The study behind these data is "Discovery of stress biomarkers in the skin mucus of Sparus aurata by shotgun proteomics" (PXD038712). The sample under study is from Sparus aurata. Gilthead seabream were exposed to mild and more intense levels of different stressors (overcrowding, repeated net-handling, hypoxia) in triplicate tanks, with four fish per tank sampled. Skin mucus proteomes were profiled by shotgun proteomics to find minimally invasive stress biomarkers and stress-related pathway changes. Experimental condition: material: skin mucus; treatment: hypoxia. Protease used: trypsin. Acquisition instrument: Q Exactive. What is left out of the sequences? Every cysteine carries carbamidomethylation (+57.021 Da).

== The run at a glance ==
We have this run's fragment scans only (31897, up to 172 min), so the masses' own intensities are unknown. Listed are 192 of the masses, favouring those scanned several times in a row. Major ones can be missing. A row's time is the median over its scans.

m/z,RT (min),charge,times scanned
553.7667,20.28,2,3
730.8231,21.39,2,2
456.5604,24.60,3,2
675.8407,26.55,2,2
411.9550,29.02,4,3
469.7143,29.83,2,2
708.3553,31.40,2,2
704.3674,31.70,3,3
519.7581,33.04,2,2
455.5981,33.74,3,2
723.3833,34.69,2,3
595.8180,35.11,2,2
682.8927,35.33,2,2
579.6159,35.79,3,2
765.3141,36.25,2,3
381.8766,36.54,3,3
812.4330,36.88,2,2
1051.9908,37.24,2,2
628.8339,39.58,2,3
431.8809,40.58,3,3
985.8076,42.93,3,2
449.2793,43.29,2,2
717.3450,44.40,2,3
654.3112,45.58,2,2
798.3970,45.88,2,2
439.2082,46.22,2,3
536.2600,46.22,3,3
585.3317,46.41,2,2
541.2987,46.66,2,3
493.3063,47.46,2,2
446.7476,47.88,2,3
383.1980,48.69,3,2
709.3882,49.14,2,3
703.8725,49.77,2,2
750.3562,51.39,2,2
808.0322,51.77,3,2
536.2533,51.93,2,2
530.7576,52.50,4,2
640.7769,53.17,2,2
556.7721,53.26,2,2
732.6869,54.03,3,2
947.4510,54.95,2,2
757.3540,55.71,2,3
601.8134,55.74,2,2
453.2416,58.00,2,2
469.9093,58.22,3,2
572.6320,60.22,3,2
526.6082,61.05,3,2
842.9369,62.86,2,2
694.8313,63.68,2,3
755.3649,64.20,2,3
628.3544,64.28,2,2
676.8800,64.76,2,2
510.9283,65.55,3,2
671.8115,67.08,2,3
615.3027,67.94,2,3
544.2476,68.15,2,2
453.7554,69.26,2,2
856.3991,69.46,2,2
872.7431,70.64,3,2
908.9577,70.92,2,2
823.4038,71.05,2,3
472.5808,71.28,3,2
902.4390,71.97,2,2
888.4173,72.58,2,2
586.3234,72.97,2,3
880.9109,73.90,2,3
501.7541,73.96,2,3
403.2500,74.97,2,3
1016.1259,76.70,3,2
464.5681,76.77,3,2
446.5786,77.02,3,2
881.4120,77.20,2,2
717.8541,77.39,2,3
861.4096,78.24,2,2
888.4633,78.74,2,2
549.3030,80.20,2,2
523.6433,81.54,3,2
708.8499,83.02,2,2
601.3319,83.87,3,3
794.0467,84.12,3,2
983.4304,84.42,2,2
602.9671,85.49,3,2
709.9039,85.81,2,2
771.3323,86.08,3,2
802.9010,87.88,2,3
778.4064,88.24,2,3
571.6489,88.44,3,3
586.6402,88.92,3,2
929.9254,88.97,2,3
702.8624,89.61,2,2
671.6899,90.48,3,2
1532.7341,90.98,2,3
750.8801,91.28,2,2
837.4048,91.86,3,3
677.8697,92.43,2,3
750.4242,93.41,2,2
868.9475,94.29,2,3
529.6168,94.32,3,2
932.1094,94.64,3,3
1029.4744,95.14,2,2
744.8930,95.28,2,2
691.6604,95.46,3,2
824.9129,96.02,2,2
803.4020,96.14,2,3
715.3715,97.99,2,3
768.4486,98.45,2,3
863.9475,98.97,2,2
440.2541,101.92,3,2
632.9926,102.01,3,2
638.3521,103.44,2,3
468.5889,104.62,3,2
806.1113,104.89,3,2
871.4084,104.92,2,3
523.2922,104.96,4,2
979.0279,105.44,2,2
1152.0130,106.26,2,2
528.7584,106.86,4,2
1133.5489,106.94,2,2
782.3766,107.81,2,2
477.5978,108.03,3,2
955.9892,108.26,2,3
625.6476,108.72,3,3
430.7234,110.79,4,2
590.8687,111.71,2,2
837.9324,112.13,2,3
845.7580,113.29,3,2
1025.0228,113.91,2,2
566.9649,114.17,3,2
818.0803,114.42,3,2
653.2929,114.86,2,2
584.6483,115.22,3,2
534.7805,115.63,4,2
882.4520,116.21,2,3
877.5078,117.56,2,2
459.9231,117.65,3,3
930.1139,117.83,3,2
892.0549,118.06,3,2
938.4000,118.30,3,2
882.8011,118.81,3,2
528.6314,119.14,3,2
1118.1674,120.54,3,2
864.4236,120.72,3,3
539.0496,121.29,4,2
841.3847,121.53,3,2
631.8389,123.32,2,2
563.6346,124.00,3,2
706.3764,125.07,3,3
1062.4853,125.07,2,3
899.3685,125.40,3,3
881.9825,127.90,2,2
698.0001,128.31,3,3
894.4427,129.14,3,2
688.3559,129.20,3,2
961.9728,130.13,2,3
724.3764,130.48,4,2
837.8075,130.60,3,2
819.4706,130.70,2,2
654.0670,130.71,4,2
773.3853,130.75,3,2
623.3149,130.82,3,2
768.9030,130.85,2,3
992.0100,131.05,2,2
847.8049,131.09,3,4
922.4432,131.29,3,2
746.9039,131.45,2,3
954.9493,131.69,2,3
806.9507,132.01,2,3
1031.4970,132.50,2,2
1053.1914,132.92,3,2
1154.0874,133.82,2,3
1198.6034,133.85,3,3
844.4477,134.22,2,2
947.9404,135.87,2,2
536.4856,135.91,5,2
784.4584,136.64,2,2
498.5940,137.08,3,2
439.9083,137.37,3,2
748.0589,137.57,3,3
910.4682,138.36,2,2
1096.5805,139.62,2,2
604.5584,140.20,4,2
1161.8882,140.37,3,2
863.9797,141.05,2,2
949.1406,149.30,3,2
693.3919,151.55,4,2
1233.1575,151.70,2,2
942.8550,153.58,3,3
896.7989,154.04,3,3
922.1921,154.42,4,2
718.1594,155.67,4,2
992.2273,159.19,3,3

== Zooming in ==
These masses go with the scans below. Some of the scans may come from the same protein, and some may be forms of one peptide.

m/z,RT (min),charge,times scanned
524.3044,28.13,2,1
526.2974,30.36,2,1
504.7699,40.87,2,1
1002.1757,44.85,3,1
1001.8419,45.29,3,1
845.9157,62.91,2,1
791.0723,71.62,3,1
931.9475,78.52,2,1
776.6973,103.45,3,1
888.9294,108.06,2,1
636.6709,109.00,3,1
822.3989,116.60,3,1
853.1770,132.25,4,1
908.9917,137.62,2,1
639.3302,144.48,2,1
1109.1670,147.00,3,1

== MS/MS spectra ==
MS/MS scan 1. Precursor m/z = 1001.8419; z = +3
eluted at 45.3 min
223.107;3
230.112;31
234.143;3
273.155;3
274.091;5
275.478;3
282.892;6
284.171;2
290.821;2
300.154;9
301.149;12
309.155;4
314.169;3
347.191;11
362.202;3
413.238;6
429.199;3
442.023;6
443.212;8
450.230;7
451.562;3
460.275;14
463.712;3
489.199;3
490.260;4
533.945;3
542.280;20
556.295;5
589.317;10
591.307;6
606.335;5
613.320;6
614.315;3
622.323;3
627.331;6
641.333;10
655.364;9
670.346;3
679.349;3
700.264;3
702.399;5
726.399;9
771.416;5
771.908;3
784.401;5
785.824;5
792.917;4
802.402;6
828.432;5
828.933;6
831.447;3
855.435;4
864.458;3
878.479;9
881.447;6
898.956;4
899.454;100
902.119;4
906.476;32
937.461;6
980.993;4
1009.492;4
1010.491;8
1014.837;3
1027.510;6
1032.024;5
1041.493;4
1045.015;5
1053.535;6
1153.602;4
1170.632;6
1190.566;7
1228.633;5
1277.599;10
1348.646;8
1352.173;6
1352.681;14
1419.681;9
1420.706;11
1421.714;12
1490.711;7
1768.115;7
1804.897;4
Annotation: {"y2+": 234.143, "y4+": 362.202, "y6+": 490.260, "y7+": 591.307, "y9+": 802.402, "y10+": 899.454, "y10++": 450.230, "y11+": 1027.510, "y12+": 1190.566, "y13+": 1277.599, "y14+": 1348.646, "y15+": 1419.681, "y16+": 1490.711, "y27++": 1352.173, "b3+": 230.112, "b4+": 301.149, "b7+": 641.333, "b10+": 906.476, "b13+": 1228.633, "b16++": 792.917, "b17++": 828.432, "y10-H2O+": 881.447, "y11-H2O+": 1009.492, "y11-NH3+": 1010.491, "b12-NH3++": 542.280, "b18-NH3++": 855.435, "b19-NH3++": 898.956, "a4+": 273.155, "a10+": 878.479, "PPN internal": 309.155, "PSRPPA internal": 606.335, "PPQQR(+0.98)A internal": 679.349, "b17++ 13C": 828.933, "y27++ 13C": 1352.681}
Possible identities:
1. SAAAPSRPPAPPQQR(+0.98)AAASYQPPNTGAGASK (confidence 99%)
Protein: SH3 domain-containing YSC84-like protein 1 (sh3yl1, A0A671UBM9)

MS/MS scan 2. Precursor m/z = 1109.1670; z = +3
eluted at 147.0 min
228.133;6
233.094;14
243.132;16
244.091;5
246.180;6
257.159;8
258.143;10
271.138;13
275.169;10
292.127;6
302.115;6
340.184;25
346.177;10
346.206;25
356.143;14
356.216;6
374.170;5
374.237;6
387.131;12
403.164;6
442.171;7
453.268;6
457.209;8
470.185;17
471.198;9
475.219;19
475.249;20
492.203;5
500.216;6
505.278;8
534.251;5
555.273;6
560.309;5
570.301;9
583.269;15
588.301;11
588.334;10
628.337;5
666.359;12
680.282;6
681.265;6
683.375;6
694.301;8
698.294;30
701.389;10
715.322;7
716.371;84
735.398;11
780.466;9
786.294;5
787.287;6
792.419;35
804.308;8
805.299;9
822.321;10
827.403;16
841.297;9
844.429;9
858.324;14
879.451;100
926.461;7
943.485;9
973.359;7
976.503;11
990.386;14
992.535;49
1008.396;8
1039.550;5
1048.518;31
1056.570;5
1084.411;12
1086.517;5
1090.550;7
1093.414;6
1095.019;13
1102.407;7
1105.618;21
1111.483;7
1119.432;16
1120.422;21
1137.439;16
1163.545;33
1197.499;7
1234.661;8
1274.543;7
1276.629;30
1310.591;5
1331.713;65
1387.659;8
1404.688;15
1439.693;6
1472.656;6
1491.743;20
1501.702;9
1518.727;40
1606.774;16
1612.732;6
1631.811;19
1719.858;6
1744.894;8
Annotation: {"y2+": 275.169, "y3+": 346.206, "y4+": 475.249, "y5+": 588.334, "y6+": 735.398, "y7+": 792.419, "y8+": 879.451, "y9+": 992.535, "y10+": 1105.618, "y11+": 1234.661, "y12+": 1331.713, "y12++": 666.359, "y13+": 1491.743, "y14+": 1606.774, "y15+": 1719.858, "y19++": 1095.019, "b5+": 492.203, "b8+": 822.321, "b9+": 1008.396, "b10+": 1137.439, "y2-H2O+": 257.159, "y2-NH3+": 258.143, "b8-H2O+": 804.308, "b8-NH3+": 805.299, "b9-H2O+": 990.386, "b10-H2O+": 1119.432, "b10-NH3+": 1120.422, "SGF internal": 292.127, "PEL internal": 340.184, "EPE internal": 356.143, "ELI internal": 356.216, "CPE internal": 387.131, "PELI internal": 453.268, "PEEN internal": 470.185, "CPEL internal": 500.216, "PEENL internal": 583.269, "PEENLD internal": 698.294}
Possible identities:
1. GFTDADNTWEPEENLDCPELISGFLEAQK (confidence 99%)
Protein: Chromobox homolog 3a (HP1 gamma homolog, Drosophila) (CBX3, A0A671XZE5)
Further peaks fit a co-eluting peptide: TMLELLNQLDGFQPNMQVK, charge 2, m/z 1110.07; its peaks: b2+ 233.094, y2+ 246.180, b3+ 346.177, y3+ 374.237, b4+ 475.219, y4+ 505.278, b5+ 588.301, b6+ 701.389, y6+ 716.371, y7+ 844.429, b8+ 943.485, y9+ 1048.518, b9+ 1056.570, y10+ 1163.545, y11+ 1276.629, y12+ 1404.688, y13+ 1518.727, y14+ 1631.811, y15+ 1744.894

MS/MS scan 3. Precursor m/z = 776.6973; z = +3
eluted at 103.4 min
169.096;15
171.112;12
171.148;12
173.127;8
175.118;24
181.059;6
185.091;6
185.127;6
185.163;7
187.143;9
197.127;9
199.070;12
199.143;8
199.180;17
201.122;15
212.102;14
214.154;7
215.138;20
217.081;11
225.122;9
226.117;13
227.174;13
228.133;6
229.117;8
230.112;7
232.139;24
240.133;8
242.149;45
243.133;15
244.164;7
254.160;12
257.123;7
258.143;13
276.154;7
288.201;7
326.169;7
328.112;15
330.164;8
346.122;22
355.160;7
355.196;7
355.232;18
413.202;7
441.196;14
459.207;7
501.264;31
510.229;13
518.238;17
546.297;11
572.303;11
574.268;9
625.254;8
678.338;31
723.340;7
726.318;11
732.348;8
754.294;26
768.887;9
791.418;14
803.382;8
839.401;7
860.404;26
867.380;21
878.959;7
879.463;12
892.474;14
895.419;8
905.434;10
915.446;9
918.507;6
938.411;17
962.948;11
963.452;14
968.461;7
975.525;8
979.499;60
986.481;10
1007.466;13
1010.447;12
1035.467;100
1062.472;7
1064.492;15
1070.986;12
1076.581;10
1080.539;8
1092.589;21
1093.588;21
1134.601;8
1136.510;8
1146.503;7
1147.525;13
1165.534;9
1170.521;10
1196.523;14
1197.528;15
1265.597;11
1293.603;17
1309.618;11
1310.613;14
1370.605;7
Annotation: {"y1+": 175.118, "y2+": 232.139, "y4+": 510.229, "y5+": 625.254, "y6+": 754.294, "y7+": 867.380, "y8+": 938.411, "y9+": 1035.467, "y9++": 518.238, "b2+": 254.160, "b6+": 732.348, "b7+": 803.382, "b8+": 860.404, "b9+": 1007.466, "b10+": 1064.492, "b11+": 1165.534, "b12+": 1293.603, "y10-NH3+": 1146.503, "y13-NH3++": 726.318, "b11-H2O+": 1147.525, "b11-H2O++": 574.268, "a12+": 1265.597}
Possible identities:
1. PRPYSMAGFGTQPAIEDYDGR (confidence 99%)
Protein: BAR/IMD domain-containing adapter protein 2 (BAIAP2, A0A671Z0D5)

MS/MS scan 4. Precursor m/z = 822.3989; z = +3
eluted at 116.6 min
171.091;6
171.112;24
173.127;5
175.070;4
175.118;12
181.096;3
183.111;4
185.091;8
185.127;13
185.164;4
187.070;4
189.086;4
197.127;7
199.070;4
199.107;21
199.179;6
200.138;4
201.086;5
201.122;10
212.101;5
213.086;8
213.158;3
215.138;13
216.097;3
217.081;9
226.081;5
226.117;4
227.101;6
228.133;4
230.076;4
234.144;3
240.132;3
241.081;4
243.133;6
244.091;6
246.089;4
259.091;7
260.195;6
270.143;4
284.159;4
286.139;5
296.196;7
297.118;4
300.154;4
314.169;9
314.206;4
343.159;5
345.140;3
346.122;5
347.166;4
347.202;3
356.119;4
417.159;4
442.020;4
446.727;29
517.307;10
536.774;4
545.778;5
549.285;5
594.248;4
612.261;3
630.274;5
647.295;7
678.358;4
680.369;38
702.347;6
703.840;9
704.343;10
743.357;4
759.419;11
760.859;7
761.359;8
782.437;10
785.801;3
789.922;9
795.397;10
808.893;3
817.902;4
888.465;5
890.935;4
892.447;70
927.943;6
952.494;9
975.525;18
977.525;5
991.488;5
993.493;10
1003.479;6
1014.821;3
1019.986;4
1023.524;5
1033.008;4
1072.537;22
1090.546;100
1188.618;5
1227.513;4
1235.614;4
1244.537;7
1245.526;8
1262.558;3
Annotation: {"y1+": 175.118, "y3+": 347.202, "y5+": 517.307, "y6+": 680.369, "y7+": 795.397, "y8+": 892.447, "y8++": 446.727, "y9+": 993.493, "y10+": 1090.546, "y10++": 545.778, "b2+": 175.070, "b7+": 647.295, "y10-H2O+": 1072.537, "y10-H2O++": 536.774, "b3-H2O+": 244.091, "b4-H2O+": 345.140, "b7-NH3+": 630.274, "b8-NH3+": 743.357, "b13-H2O+": 1244.537, "b13-NH3+": 1245.526, "GL internal": 171.112, "SL-CO internal": 173.127, "PT-H2O internal": 181.096, "SL-H2O internal": 183.111, "PD-CO internal": 185.091, "ST internal": 189.086, "LT-H2O internal": 197.127, "PT internal": 199.107, "NL-CO internal": 200.138, "SL internal": 201.122, "PD internal": 213.086, "LT internal": 215.138, "NL internal": 228.133, "ND internal": 230.076, "LE internal": 243.133}
Possible identities:
1. SSSTGNLLENDGSLPTPDYGLTAR (confidence 99%)
Protein: BAR/IMD domain-containing adapter protein 2 (BAIAP2, A0A671Z0D5)

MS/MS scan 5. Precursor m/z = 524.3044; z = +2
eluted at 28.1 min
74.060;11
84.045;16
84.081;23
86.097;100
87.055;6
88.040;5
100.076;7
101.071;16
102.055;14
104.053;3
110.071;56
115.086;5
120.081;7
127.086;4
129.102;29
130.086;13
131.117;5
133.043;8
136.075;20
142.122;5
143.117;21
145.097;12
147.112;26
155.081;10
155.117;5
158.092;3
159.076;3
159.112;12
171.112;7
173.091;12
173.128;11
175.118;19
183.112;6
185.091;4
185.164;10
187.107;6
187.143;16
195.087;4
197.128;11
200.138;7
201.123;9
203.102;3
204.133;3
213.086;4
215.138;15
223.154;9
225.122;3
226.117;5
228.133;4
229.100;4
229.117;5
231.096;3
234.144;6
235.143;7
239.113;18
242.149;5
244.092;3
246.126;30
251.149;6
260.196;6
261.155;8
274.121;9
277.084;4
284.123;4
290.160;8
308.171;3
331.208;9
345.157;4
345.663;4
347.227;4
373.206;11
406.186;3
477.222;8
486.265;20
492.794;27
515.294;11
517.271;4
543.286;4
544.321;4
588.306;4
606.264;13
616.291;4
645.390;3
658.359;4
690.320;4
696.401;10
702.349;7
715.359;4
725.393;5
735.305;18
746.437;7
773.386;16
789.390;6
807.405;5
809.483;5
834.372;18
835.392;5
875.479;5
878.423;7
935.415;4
Annotation: {"y1+": 147.112, "y2+": 204.133, "y3+": 261.155, "y5+": 486.265, "y7+": 696.401, "y8+": 809.483, "b2+": 239.113, "y1-H2O+": 129.102, "y1-NH3+": 130.086, "y2-NH3+": 187.107, "b5-H2O+": 544.321, "parent-H2O++": 515.294, "imm. T": 74.060, "imm. Q-NH3": 84.045, "imm. K-NH3": 84.081, "imm. L/I": 86.097, "imm. Q": 101.071, "imm. H": 110.071}
Possible identities:
1. HTLPLPQGGK (confidence 90%)
Protein: RNA-binding protein NOB1 (NOB1, A0A671ULZ0)
Further peaks fit a co-eluting peptide: LTVEEACAR, charge 2, m/z 524.76; its peaks: y1+ 175.118, b2+ 215.138, y3+ 406.186, y4+ 477.222, y5+ 606.264, y6+ 735.305, y7+ 834.372

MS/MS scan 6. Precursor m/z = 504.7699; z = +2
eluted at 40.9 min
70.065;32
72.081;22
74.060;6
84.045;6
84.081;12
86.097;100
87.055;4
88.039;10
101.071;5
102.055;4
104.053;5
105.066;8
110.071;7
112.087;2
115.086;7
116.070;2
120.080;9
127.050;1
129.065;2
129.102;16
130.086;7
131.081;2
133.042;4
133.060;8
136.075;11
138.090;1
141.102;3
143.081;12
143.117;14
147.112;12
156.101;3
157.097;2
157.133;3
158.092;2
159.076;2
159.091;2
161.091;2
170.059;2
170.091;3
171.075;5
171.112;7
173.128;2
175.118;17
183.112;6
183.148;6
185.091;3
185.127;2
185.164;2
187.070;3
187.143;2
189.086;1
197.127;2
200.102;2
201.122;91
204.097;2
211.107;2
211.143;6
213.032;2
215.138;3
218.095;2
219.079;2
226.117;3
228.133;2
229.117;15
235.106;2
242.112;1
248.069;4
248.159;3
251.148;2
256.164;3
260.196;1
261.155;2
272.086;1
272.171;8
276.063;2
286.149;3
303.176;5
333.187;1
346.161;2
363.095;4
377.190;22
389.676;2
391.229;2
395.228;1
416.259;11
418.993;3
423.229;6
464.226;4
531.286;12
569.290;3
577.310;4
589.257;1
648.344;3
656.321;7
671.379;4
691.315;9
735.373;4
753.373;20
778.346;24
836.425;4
Annotation: {"y1+": 147.112, "y2+": 248.159, "y3+": 395.228, "y5+": 569.290, "y6+": 656.321, "y7+": 753.373, "y7++": 377.190, "b2+": 143.081, "b3+": 256.164, "y1-H2O+": 129.102, "y1-NH3+": 130.086, "a2+": 115.086, "imm. P": 70.065, "imm. T": 74.060, "imm. K-NH3": 84.081, "imm. L/I": 86.097, "imm. F": 120.080}
Possible identities:
1. AALPSSSFTK (confidence 99%)
Protein: Double-strand break repair protein (MRE11, A0A671WA93)
Further peaks fit a co-eluting peptide: DLSCDLQR, charge 2, m/z 503.73; its peaks: y1+ 175.118, b2+ 229.117, y2+ 303.176, y3+ 416.259, y4+ 531.286, y5+ 691.315, y6+ 778.346

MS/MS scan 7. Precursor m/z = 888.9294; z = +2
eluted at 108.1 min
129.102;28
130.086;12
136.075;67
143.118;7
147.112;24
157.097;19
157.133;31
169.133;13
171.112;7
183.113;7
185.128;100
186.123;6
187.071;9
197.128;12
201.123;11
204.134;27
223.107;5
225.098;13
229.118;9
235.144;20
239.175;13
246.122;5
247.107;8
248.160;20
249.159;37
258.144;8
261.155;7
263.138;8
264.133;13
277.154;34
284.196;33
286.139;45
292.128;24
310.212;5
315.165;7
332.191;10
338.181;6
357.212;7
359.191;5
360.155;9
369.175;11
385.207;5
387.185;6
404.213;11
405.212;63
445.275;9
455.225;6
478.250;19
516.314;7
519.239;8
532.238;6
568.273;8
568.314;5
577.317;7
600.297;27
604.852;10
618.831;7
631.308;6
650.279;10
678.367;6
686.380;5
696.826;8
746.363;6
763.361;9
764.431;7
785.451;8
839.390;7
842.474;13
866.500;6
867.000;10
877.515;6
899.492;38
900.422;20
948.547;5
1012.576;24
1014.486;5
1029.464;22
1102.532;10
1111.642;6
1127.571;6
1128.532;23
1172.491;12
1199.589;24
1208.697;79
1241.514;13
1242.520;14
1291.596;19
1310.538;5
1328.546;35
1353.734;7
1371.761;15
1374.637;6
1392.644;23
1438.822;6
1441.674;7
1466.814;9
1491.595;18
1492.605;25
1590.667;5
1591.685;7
Annotation: {"y1+": 147.112, "y2+": 204.134, "y4+": 404.213, "y5+": 519.239, "y6+": 650.279, "y7+": 763.361, "y8+": 900.422, "y9+": 1029.464, "y10+": 1128.532, "y11+": 1291.596, "y12+": 1392.644, "y12++": 696.826, "y13++": 746.363, "y15++": 839.390, "b2+": 157.097, "b3+": 286.139, "b4+": 385.207, "b9+": 1014.486, "b10+": 1127.571, "y1-NH3+": 130.086, "y2-H2O+": 186.123, "y3-H2O+": 315.165, "y4-NH3+": 387.185, "y12-H2O+": 1374.637, "b6-H2O+": 631.308, "a2+": 129.102, "a3+": 258.144, "a4+": 357.212, "LMD internal": 360.155, "imm. Y": 136.075}
Possible identities:
1. VGEVTYVEHLMDAEGK (confidence 99%)
Protein: Heterogeneous nuclear ribonucleoprotein M (HNRNPM, A0A671YYM3)

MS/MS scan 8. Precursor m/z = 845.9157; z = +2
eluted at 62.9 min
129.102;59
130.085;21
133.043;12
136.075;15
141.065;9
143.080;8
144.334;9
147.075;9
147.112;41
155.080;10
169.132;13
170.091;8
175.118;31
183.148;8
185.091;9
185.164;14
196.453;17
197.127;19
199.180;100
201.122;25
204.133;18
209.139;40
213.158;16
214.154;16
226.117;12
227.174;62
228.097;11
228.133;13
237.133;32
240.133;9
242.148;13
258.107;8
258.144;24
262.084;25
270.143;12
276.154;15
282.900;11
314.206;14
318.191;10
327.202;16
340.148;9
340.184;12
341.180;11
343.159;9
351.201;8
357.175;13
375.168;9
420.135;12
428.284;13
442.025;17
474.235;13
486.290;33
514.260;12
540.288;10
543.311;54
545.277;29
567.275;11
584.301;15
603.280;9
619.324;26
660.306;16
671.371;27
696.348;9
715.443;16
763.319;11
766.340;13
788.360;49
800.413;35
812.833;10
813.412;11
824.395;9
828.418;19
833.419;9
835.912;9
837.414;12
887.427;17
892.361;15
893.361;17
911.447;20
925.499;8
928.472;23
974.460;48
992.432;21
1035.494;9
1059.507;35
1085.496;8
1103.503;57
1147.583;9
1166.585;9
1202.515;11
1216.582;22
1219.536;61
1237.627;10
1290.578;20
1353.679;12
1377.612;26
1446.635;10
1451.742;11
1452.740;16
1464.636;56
Annotation: {"y1+": 147.112, "y2+": 276.154, "y4+": 486.290, "y5+": 543.311, "y6+": 671.371, "y7+": 800.413, "y8+": 928.472, "y9+": 1059.507, "y10+": 1219.536, "y11+": 1290.578, "y12+": 1377.612, "y13+": 1464.636, "b2+": 227.174, "b3+": 314.206, "y1-H2O+": 129.102, "y1-NH3+": 130.085, "y2-H2O+": 258.144, "y8-NH3+": 911.447, "y10-NH3+": 1202.515, "y13-H2O+": 1446.635, "a2+": 199.180, "PLE internal": 340.184, "CMQ internal": 420.135, "imm. C(cam)": 133.043}
Possible identities:
1. ILSSACMQEQGPLEK (confidence 90%)
Protein: Signal transducer and activator of transcription (LOC115587839, A0A671V6R4)

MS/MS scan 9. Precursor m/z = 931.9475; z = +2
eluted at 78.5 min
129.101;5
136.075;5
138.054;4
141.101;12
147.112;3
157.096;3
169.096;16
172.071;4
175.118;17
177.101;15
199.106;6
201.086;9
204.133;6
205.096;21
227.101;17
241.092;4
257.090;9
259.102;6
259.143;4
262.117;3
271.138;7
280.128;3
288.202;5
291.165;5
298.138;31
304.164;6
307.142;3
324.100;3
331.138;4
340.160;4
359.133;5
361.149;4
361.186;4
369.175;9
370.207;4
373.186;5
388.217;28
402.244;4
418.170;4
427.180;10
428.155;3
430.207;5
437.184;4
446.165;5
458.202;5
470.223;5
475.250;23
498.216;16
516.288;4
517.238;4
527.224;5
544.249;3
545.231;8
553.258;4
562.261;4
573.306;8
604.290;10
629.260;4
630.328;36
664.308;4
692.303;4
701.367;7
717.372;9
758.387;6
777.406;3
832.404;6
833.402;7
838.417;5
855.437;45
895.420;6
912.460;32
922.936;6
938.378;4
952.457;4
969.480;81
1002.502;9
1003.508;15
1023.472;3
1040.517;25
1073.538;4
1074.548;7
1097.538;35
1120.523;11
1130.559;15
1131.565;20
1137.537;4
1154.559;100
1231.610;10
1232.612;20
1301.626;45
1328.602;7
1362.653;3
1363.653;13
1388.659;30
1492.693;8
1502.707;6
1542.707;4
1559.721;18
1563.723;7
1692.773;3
Annotation: {"y1+": 175.118, "y2+": 288.202, "y3+": 402.244, "y4+": 516.288, "y5+": 573.306, "y6+": 630.328, "y7+": 701.367, "y8+": 758.387, "y9+": 855.437, "y10+": 912.460, "y11+": 969.480, "y12+": 1040.517, "y13+": 1097.538, "y14+": 1154.559, "y15+": 1301.626, "y16+": 1388.659, "y17+": 1502.707, "y18+": 1559.721, "b2+": 205.096, "b3+": 304.164, "b4+": 361.186, "b6+": 562.261, "y9-NH3+": 838.417, "y11-NH3+": 952.457, "y14-NH3+": 1137.537, "y18-NH3+": 1542.707, "b5-NH3+": 458.202, "b6-H2O+": 544.249, "b6-NH3+": 545.231, "b7-NH3+": 692.303, "a2+": 177.101, "parent-H2O++": 922.936, "VG-CO internal": 129.101, "VG internal": 157.096, "GN internal": 172.071, "GNS-H2O internal": 241.092, "GNS internal": 259.102, "FGG internal": 262.117, "VGN internal": 271.138, "PGAGG internal": 340.160}
Possible identities:
1. GFVGNSFGGAGGPGAGGNNIR (confidence 99%)
Protein: Heterogeneous nuclear ribonucleoprotein M (HNRNPM, A0A671YYM3)
Further peaks fit a co-eluting peptide: APEAEMTGAGIDIESPSGK, charge 2, m/z 930.43; its peaks: y1+ 147.112, b2+ 169.096, y2+ 204.133, y3+ 291.165, b3+ 298.138, b4+ 369.175, y4+ 388.217, y5+ 475.250, b5+ 498.216, y6+ 604.290, b6+ 629.260, y7+ 717.372, y8+ 832.404, y10+ 1002.502, y11+ 1073.538, y12+ 1130.559, y13+ 1231.610, y14+ 1362.653

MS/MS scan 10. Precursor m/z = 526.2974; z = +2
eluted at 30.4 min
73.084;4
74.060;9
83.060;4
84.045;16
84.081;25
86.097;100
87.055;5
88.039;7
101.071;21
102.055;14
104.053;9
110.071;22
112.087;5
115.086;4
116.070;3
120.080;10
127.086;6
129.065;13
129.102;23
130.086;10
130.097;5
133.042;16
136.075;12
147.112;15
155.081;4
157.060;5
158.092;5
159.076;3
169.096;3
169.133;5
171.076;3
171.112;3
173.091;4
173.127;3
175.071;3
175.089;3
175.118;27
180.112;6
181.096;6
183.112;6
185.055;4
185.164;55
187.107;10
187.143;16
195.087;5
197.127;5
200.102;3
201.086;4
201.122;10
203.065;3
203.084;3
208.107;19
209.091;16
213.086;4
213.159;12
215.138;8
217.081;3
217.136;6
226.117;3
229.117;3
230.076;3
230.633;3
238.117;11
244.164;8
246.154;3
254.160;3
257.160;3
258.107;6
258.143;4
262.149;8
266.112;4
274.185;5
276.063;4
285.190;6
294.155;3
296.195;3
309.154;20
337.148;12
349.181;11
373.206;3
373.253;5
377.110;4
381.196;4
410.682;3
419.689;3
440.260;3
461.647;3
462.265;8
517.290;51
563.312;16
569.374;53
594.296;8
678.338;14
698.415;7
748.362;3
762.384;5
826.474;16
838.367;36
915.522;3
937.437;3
Annotation: {"y1+": 175.118, "y2+": 274.185, "y3+": 373.253, "y5+": 569.374, "y5++": 285.190, "y6+": 698.415, "y8+": 826.474, "y9++": 462.265, "b2+": 226.117, "y1-NH3+": 158.092, "y2-NH3+": 257.160, "b2-H2O+": 208.107, "b2-NH3+": 209.091, "b3-NH3+": 266.112, "b4-NH3+": 337.148, "a1+": 101.071, "parent-H2O++": 517.290, "GAE internal": 258.107, "PVV internal": 296.195, "imm. E-H2O": 84.045, "imm. E": 102.055, "imm. R-NH3": 112.087}
Possible identities:
1. QPGAEPVVVR (confidence 99%)
Protein: Trifunctional purine biosynthetic protein adenosine-3 (GART, A0A671XRT1)

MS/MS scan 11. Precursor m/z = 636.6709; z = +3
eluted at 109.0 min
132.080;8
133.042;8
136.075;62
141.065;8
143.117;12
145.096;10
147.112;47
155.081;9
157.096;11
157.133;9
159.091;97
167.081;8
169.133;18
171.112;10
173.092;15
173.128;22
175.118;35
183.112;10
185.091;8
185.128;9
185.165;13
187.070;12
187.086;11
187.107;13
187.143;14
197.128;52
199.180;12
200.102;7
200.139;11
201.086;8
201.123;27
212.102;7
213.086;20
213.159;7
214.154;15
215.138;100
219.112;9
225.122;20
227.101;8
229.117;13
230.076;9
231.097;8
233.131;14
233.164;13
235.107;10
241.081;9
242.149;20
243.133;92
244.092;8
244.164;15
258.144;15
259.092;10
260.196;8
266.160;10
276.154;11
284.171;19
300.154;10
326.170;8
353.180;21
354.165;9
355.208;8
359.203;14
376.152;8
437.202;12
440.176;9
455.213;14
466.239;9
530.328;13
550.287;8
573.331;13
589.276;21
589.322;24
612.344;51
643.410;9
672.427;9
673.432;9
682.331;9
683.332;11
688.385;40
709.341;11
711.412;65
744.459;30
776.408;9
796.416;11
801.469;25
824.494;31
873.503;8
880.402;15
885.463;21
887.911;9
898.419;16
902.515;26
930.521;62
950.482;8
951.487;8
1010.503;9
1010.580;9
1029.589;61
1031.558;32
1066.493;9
Annotation: {"y1+": 147.112, "y2+": 284.171, "y3+": 355.208, "y6+": 612.344, "y7+": 711.412, "y8+": 824.494, "y9+": 1010.580, "b2+": 242.149, "b8+": 898.419, "y2-H2O+": 266.160, "b2-NH3+": 225.122, "b3-NH3+": 353.180, "b9-H2O+": 1066.493, "a2+": 214.154, "GSL internal": 258.144, "imm. W": 159.091}
Possible identities:
1. QLQAQEEAWIVGSLAHK (confidence 99%)
Protein: Trifunctional purine biosynthetic protein adenosine-3 (GART, A0A671XRT1)

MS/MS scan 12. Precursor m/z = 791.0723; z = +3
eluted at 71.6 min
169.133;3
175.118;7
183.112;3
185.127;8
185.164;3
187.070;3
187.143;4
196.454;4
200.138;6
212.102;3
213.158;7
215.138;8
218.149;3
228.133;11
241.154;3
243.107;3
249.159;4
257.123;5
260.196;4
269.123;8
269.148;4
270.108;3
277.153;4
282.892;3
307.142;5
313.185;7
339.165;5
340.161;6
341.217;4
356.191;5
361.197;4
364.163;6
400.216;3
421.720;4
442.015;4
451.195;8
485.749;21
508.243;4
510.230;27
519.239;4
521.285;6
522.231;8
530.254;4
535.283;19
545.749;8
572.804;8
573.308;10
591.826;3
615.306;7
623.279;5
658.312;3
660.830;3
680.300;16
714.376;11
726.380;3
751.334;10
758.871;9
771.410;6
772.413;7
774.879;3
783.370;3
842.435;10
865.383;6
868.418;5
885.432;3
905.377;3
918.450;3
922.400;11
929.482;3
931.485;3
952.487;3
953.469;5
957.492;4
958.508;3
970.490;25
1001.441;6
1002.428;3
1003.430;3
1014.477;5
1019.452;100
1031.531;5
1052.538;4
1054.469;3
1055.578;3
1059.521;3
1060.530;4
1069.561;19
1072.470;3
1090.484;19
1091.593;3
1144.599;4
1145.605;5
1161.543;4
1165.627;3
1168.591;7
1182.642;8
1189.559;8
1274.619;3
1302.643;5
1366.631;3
Annotation: {"y3+": 364.163, "y4+": 451.195, "y5+": 522.231, "y6+": 623.279, "y7+": 680.300, "y8+": 751.334, "y9+": 865.383, "y10+": 922.400, "y11+": 1019.452, "y11++": 510.230, "y12+": 1090.484, "y12++": 545.749, "y13+": 1189.559, "y14+": 1302.643, "b2+": 185.127, "b3+": 313.185, "b4+": 400.216, "b6+": 615.306, "b7+": 714.376, "b8+": 842.435, "b9+": 970.490, "b10+": 1069.561, "b11+": 1182.642, "y10-NH3+": 905.377, "y11-H2O+": 1001.441, "y11-NH3+": 1002.428, "y12-H2O+": 1072.470, "b9-H2O+": 952.487, "b9-NH3+": 953.469, "b10-NH3+": 1052.538, "VL-CO internal": 185.164, "QV-CO internal": 200.138, "VL internal": 213.158, "QV internal": 228.133, "GNA internal": 243.107, "QQ internal": 257.123, "PGN internal": 269.123, "APGN internal": 340.161, "QVL internal": 341.217, "QVQ internal": 356.191, "y11-NH3+ 13C": 1003.430}
Possible identities:
1. LAQSSQVQQVLVAPGNAGTASCGK (confidence 99%)
Protein: Trifunctional purine biosynthetic protein adenosine-3 (GART, A0A671XRT1)

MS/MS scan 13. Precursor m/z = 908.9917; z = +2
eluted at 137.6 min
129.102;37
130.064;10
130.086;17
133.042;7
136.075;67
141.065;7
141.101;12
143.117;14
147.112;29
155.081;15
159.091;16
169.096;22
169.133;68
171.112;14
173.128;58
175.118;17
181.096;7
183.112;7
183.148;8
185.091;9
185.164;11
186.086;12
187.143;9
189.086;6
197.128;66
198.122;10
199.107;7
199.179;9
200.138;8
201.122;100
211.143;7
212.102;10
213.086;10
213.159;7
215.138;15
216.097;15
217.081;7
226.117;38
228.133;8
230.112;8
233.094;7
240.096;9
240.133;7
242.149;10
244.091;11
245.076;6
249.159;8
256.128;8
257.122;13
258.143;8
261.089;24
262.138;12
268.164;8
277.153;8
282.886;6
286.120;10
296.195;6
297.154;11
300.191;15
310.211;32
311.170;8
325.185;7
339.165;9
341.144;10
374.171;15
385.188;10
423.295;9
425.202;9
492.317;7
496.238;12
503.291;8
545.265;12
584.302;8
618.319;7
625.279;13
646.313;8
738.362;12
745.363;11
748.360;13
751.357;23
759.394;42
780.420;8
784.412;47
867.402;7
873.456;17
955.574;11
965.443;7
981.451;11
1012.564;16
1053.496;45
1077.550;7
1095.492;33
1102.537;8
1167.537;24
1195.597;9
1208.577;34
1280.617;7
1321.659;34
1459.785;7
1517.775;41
Annotation: {"y1+": 147.112, "y2+": 262.138, "y3+": 425.202, "y4+": 496.238, "y5+": 625.279, "y6+": 738.362, "y7+": 867.402, "y8+": 981.451, "y9+": 1095.492, "y10+": 1208.577, "y11+": 1321.659, "y13+": 1517.775, "y13++": 759.394, "b2+": 201.122, "b3+": 300.191, "y1-H2O+": 129.102, "y1-NH3+": 130.086, "b2-H2O+": 183.112, "a2+": 173.128, "VPV internal": 296.195, "IVP internal": 310.211, "PVLL internal": 423.295, "imm. Y": 136.075}
Possible identities:
1. SIVPVLLNNEIEAYDK (confidence 99%)
Protein: Syntaxin binding protein 2 (STXBP2, A0A671X9Q9)

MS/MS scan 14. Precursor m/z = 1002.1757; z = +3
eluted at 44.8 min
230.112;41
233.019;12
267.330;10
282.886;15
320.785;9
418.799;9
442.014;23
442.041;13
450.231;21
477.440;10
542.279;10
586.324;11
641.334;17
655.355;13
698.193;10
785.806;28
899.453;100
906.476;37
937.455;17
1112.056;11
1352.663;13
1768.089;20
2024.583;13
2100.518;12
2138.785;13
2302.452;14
Annotation: {"y10+": 899.453, "y10++": 450.231, "b3+": 230.112, "b7+": 641.334, "b10+": 906.476, "b12-NH3++": 542.279}
Possible identities:
1. SAAAPSRPPAPPQQRAAASYQPPNTGAGASK at M+2 (confidence 25%)
2. SAAAPSRPPAPPQQRAAASYQ(+0.98)PPNTGAGASK at M+1 (confidence 15%)
3. SAAAPSRPPAPPQ(+0.98)QRAAASYQPPNTGAGASK at M+1 (confidence 10%)
4. SAAAPSRPPAPPQQ(+0.98)RAAASYQPPNTGAGASK at M+1 (confidence 10%)
Protein: SH3 domain-containing YSC84-like protein 1 (sh3yl1, A0A671UBM9), if the peptide is right

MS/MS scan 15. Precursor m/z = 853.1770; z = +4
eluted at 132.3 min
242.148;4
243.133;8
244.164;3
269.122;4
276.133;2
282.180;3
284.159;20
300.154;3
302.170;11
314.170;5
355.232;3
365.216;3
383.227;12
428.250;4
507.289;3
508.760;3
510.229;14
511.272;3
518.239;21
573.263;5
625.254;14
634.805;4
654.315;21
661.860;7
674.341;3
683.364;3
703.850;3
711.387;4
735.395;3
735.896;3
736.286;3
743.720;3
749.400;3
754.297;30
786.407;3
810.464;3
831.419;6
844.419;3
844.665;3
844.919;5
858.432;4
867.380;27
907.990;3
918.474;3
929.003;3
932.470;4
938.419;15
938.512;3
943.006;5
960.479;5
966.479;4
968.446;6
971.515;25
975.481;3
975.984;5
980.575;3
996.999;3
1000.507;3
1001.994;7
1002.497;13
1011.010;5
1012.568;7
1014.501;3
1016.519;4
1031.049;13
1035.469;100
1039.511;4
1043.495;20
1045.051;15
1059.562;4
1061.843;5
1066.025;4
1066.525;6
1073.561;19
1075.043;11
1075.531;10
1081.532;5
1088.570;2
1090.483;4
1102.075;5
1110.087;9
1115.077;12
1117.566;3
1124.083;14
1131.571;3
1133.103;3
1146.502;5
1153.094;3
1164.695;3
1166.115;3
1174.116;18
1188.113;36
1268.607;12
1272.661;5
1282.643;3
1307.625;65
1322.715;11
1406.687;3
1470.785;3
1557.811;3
Compared with scan 3, this peptide measures about 1081.61 Da heavier. Shared peaks include that scan's y4+, y5+, y6+, y7+, y8+, y9+ and y9++.
Annotation: {"y4+": 510.229, "y5+": 625.254, "y6+": 754.297, "y7+": 867.380, "y8+": 938.419, "y9+": 1035.469, "y9++": 518.239, "y29+++": 1061.843, "b17++": 943.006, "b18++": 971.515, "b19++": 1045.051, "b20++": 1073.561, "b21++": 1124.083, "b22++": 1188.113, "y6-H2O+": 736.286, "y10-NH3+": 1146.502, "y10-H2O++": 573.263, "b21-H2O++": 1115.077, "IE internal": 243.133, "AGF internal": 276.133, "PAI internal": 282.180, "AIE internal": 314.170}
Possible identities:
1. LLAQSLAQTRPRPYSMAGFGTQPAIEDYDGR (confidence 90%)
Protein: BAR/IMD domain-containing adapter protein 2 (BAIAP2, A0A671Z0D5)

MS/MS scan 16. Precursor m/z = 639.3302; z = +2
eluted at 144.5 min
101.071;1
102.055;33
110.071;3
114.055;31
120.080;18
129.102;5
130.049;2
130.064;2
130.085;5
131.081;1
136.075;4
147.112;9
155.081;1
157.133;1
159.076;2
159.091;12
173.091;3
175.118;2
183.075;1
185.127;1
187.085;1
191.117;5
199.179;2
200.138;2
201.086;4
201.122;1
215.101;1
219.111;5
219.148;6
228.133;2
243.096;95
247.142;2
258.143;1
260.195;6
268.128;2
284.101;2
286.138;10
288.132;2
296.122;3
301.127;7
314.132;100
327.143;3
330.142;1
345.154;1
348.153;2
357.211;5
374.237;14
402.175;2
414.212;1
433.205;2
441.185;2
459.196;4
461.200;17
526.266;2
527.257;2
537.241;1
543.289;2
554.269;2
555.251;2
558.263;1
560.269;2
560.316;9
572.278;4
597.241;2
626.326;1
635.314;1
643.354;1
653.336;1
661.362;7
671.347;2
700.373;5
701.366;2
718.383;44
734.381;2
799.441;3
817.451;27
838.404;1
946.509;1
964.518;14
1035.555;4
Annotation: {"y1+": 147.112, "y2+": 260.195, "y3+": 374.237, "y4+": 560.316, "y5+": 661.362, "y6+": 718.383, "y7+": 817.451, "y8+": 964.518, "y9+": 1035.555, "b1+": 114.055, "b2+": 243.096, "b3+": 314.132, "b4+": 461.200, "b5+": 560.269, "y1-H2O+": 129.102, "y1-NH3+": 130.085, "y3-NH3+": 357.211, "y4-NH3+": 543.289, "y5-H2O+": 643.354, "y6-H2O+": 700.373, "y7-H2O+": 799.441, "y8-H2O+": 946.509, "b3-H2O+": 296.122, "a2+": 215.101, "a3+": 286.138, "a4+": 433.205, "GT-CO internal": 131.081, "GT internal": 159.076, "EA-CO internal": 173.091, "EA-H2O internal": 183.075, "AF-CO internal": 191.117, "NL-CO internal": 200.138, "EA internal": 201.086, "AF internal": 219.111, "FV-CO internal": 219.148, "NL internal": 228.133, "FV internal": 247.142, "VGT internal": 258.143, "TW internal": 288.132, "WN internal": 301.127, "GTW-H2O internal": 327.143, "EAF-H2O internal": 330.142, "GTW internal": 345.154, "EAF internal": 348.153, "TWN internal": 402.175, "WNL internal": 414.212, "GTWN internal": 459.196, "imm. E": 102.055, "imm. F": 120.080, "imm. W": 159.091}
Possible identities:
1. (+42.01)-AEAFVGTWNLK (confidence 99%)
Protein: Cellular retinoic acid-binding protein 1 (H-FABP, M9P0N9)

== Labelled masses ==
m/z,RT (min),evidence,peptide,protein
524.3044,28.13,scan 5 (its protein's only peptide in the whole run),HTLPLPQGGK,NOB1 (rests on one peptide)
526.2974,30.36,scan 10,QPGAEPVVVR,GART
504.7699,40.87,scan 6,AALPSSSFTK,MRE11
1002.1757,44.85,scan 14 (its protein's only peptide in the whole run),SAAAPSRPPAPPQQRAAASYQPPNTGAGASK at M+2 (only a guess),"sh3yl1, if the peptide is right (rests on one peptide)"
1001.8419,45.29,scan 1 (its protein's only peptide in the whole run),SAAAPSRPPAPPQQR(+0.98)AAASYQPPNTGAGASK,sh3yl1 (rests on one peptide)
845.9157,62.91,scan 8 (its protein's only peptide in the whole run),ILSSACMQEQGPLEK,Signal transducer and activator of transcription (A0A671V6R4) (rests on one peptide)
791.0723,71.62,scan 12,LAQSSQVQQVLVAPGNAGTASCGK,GART
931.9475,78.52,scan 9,GFVGNSFGGAGGPGAGGNNIR,HNRNPM
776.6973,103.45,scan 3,PRPYSMAGFGTQPAIEDYDGR,BAIAP2
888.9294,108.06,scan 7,VGEVTYVEHLMDAEGK,HNRNPM
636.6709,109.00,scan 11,QLQAQEEAWIVGSLAHK,GART
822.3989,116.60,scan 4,SSSTGNLLENDGSLPTPDYGLTAR,BAIAP2
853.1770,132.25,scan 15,LLAQSLAQTRPRPYSMAGFGTQPAIEDYDGR,BAIAP2
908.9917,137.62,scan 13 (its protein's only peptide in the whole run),SIVPVLLNNEIEAYDK,STXBP2 (rests on one peptide)
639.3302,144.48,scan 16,(+42.01)-AEAFVGTWNLK,H-FABP
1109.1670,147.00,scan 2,GFTDADNTWEPEENLDCPELISGFLEAQK,CBX3

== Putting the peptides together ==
- Scans 3, 4 and 15: 3 peptides of BAR/IMD domain-containing adapter protein 2 (BAIAP2, A0A671Z0D5). These scans cover residues 475-529 of its 555 residues.
- Scans 7 and 9: 2 peptides of Heterogeneous nuclear ribonucleoprotein M (HNRNPM, A0A671YYM3). These scans cover residues 95-110 and 602-622 of its 702 residues.
- Scans 10, 11 and 12: 3 peptides of Trifunctional purine biosynthetic protein adenosine-3 (GART, A0A671XRT1). These scans cover residues 21-44 and 751-777 of its 1010 residues.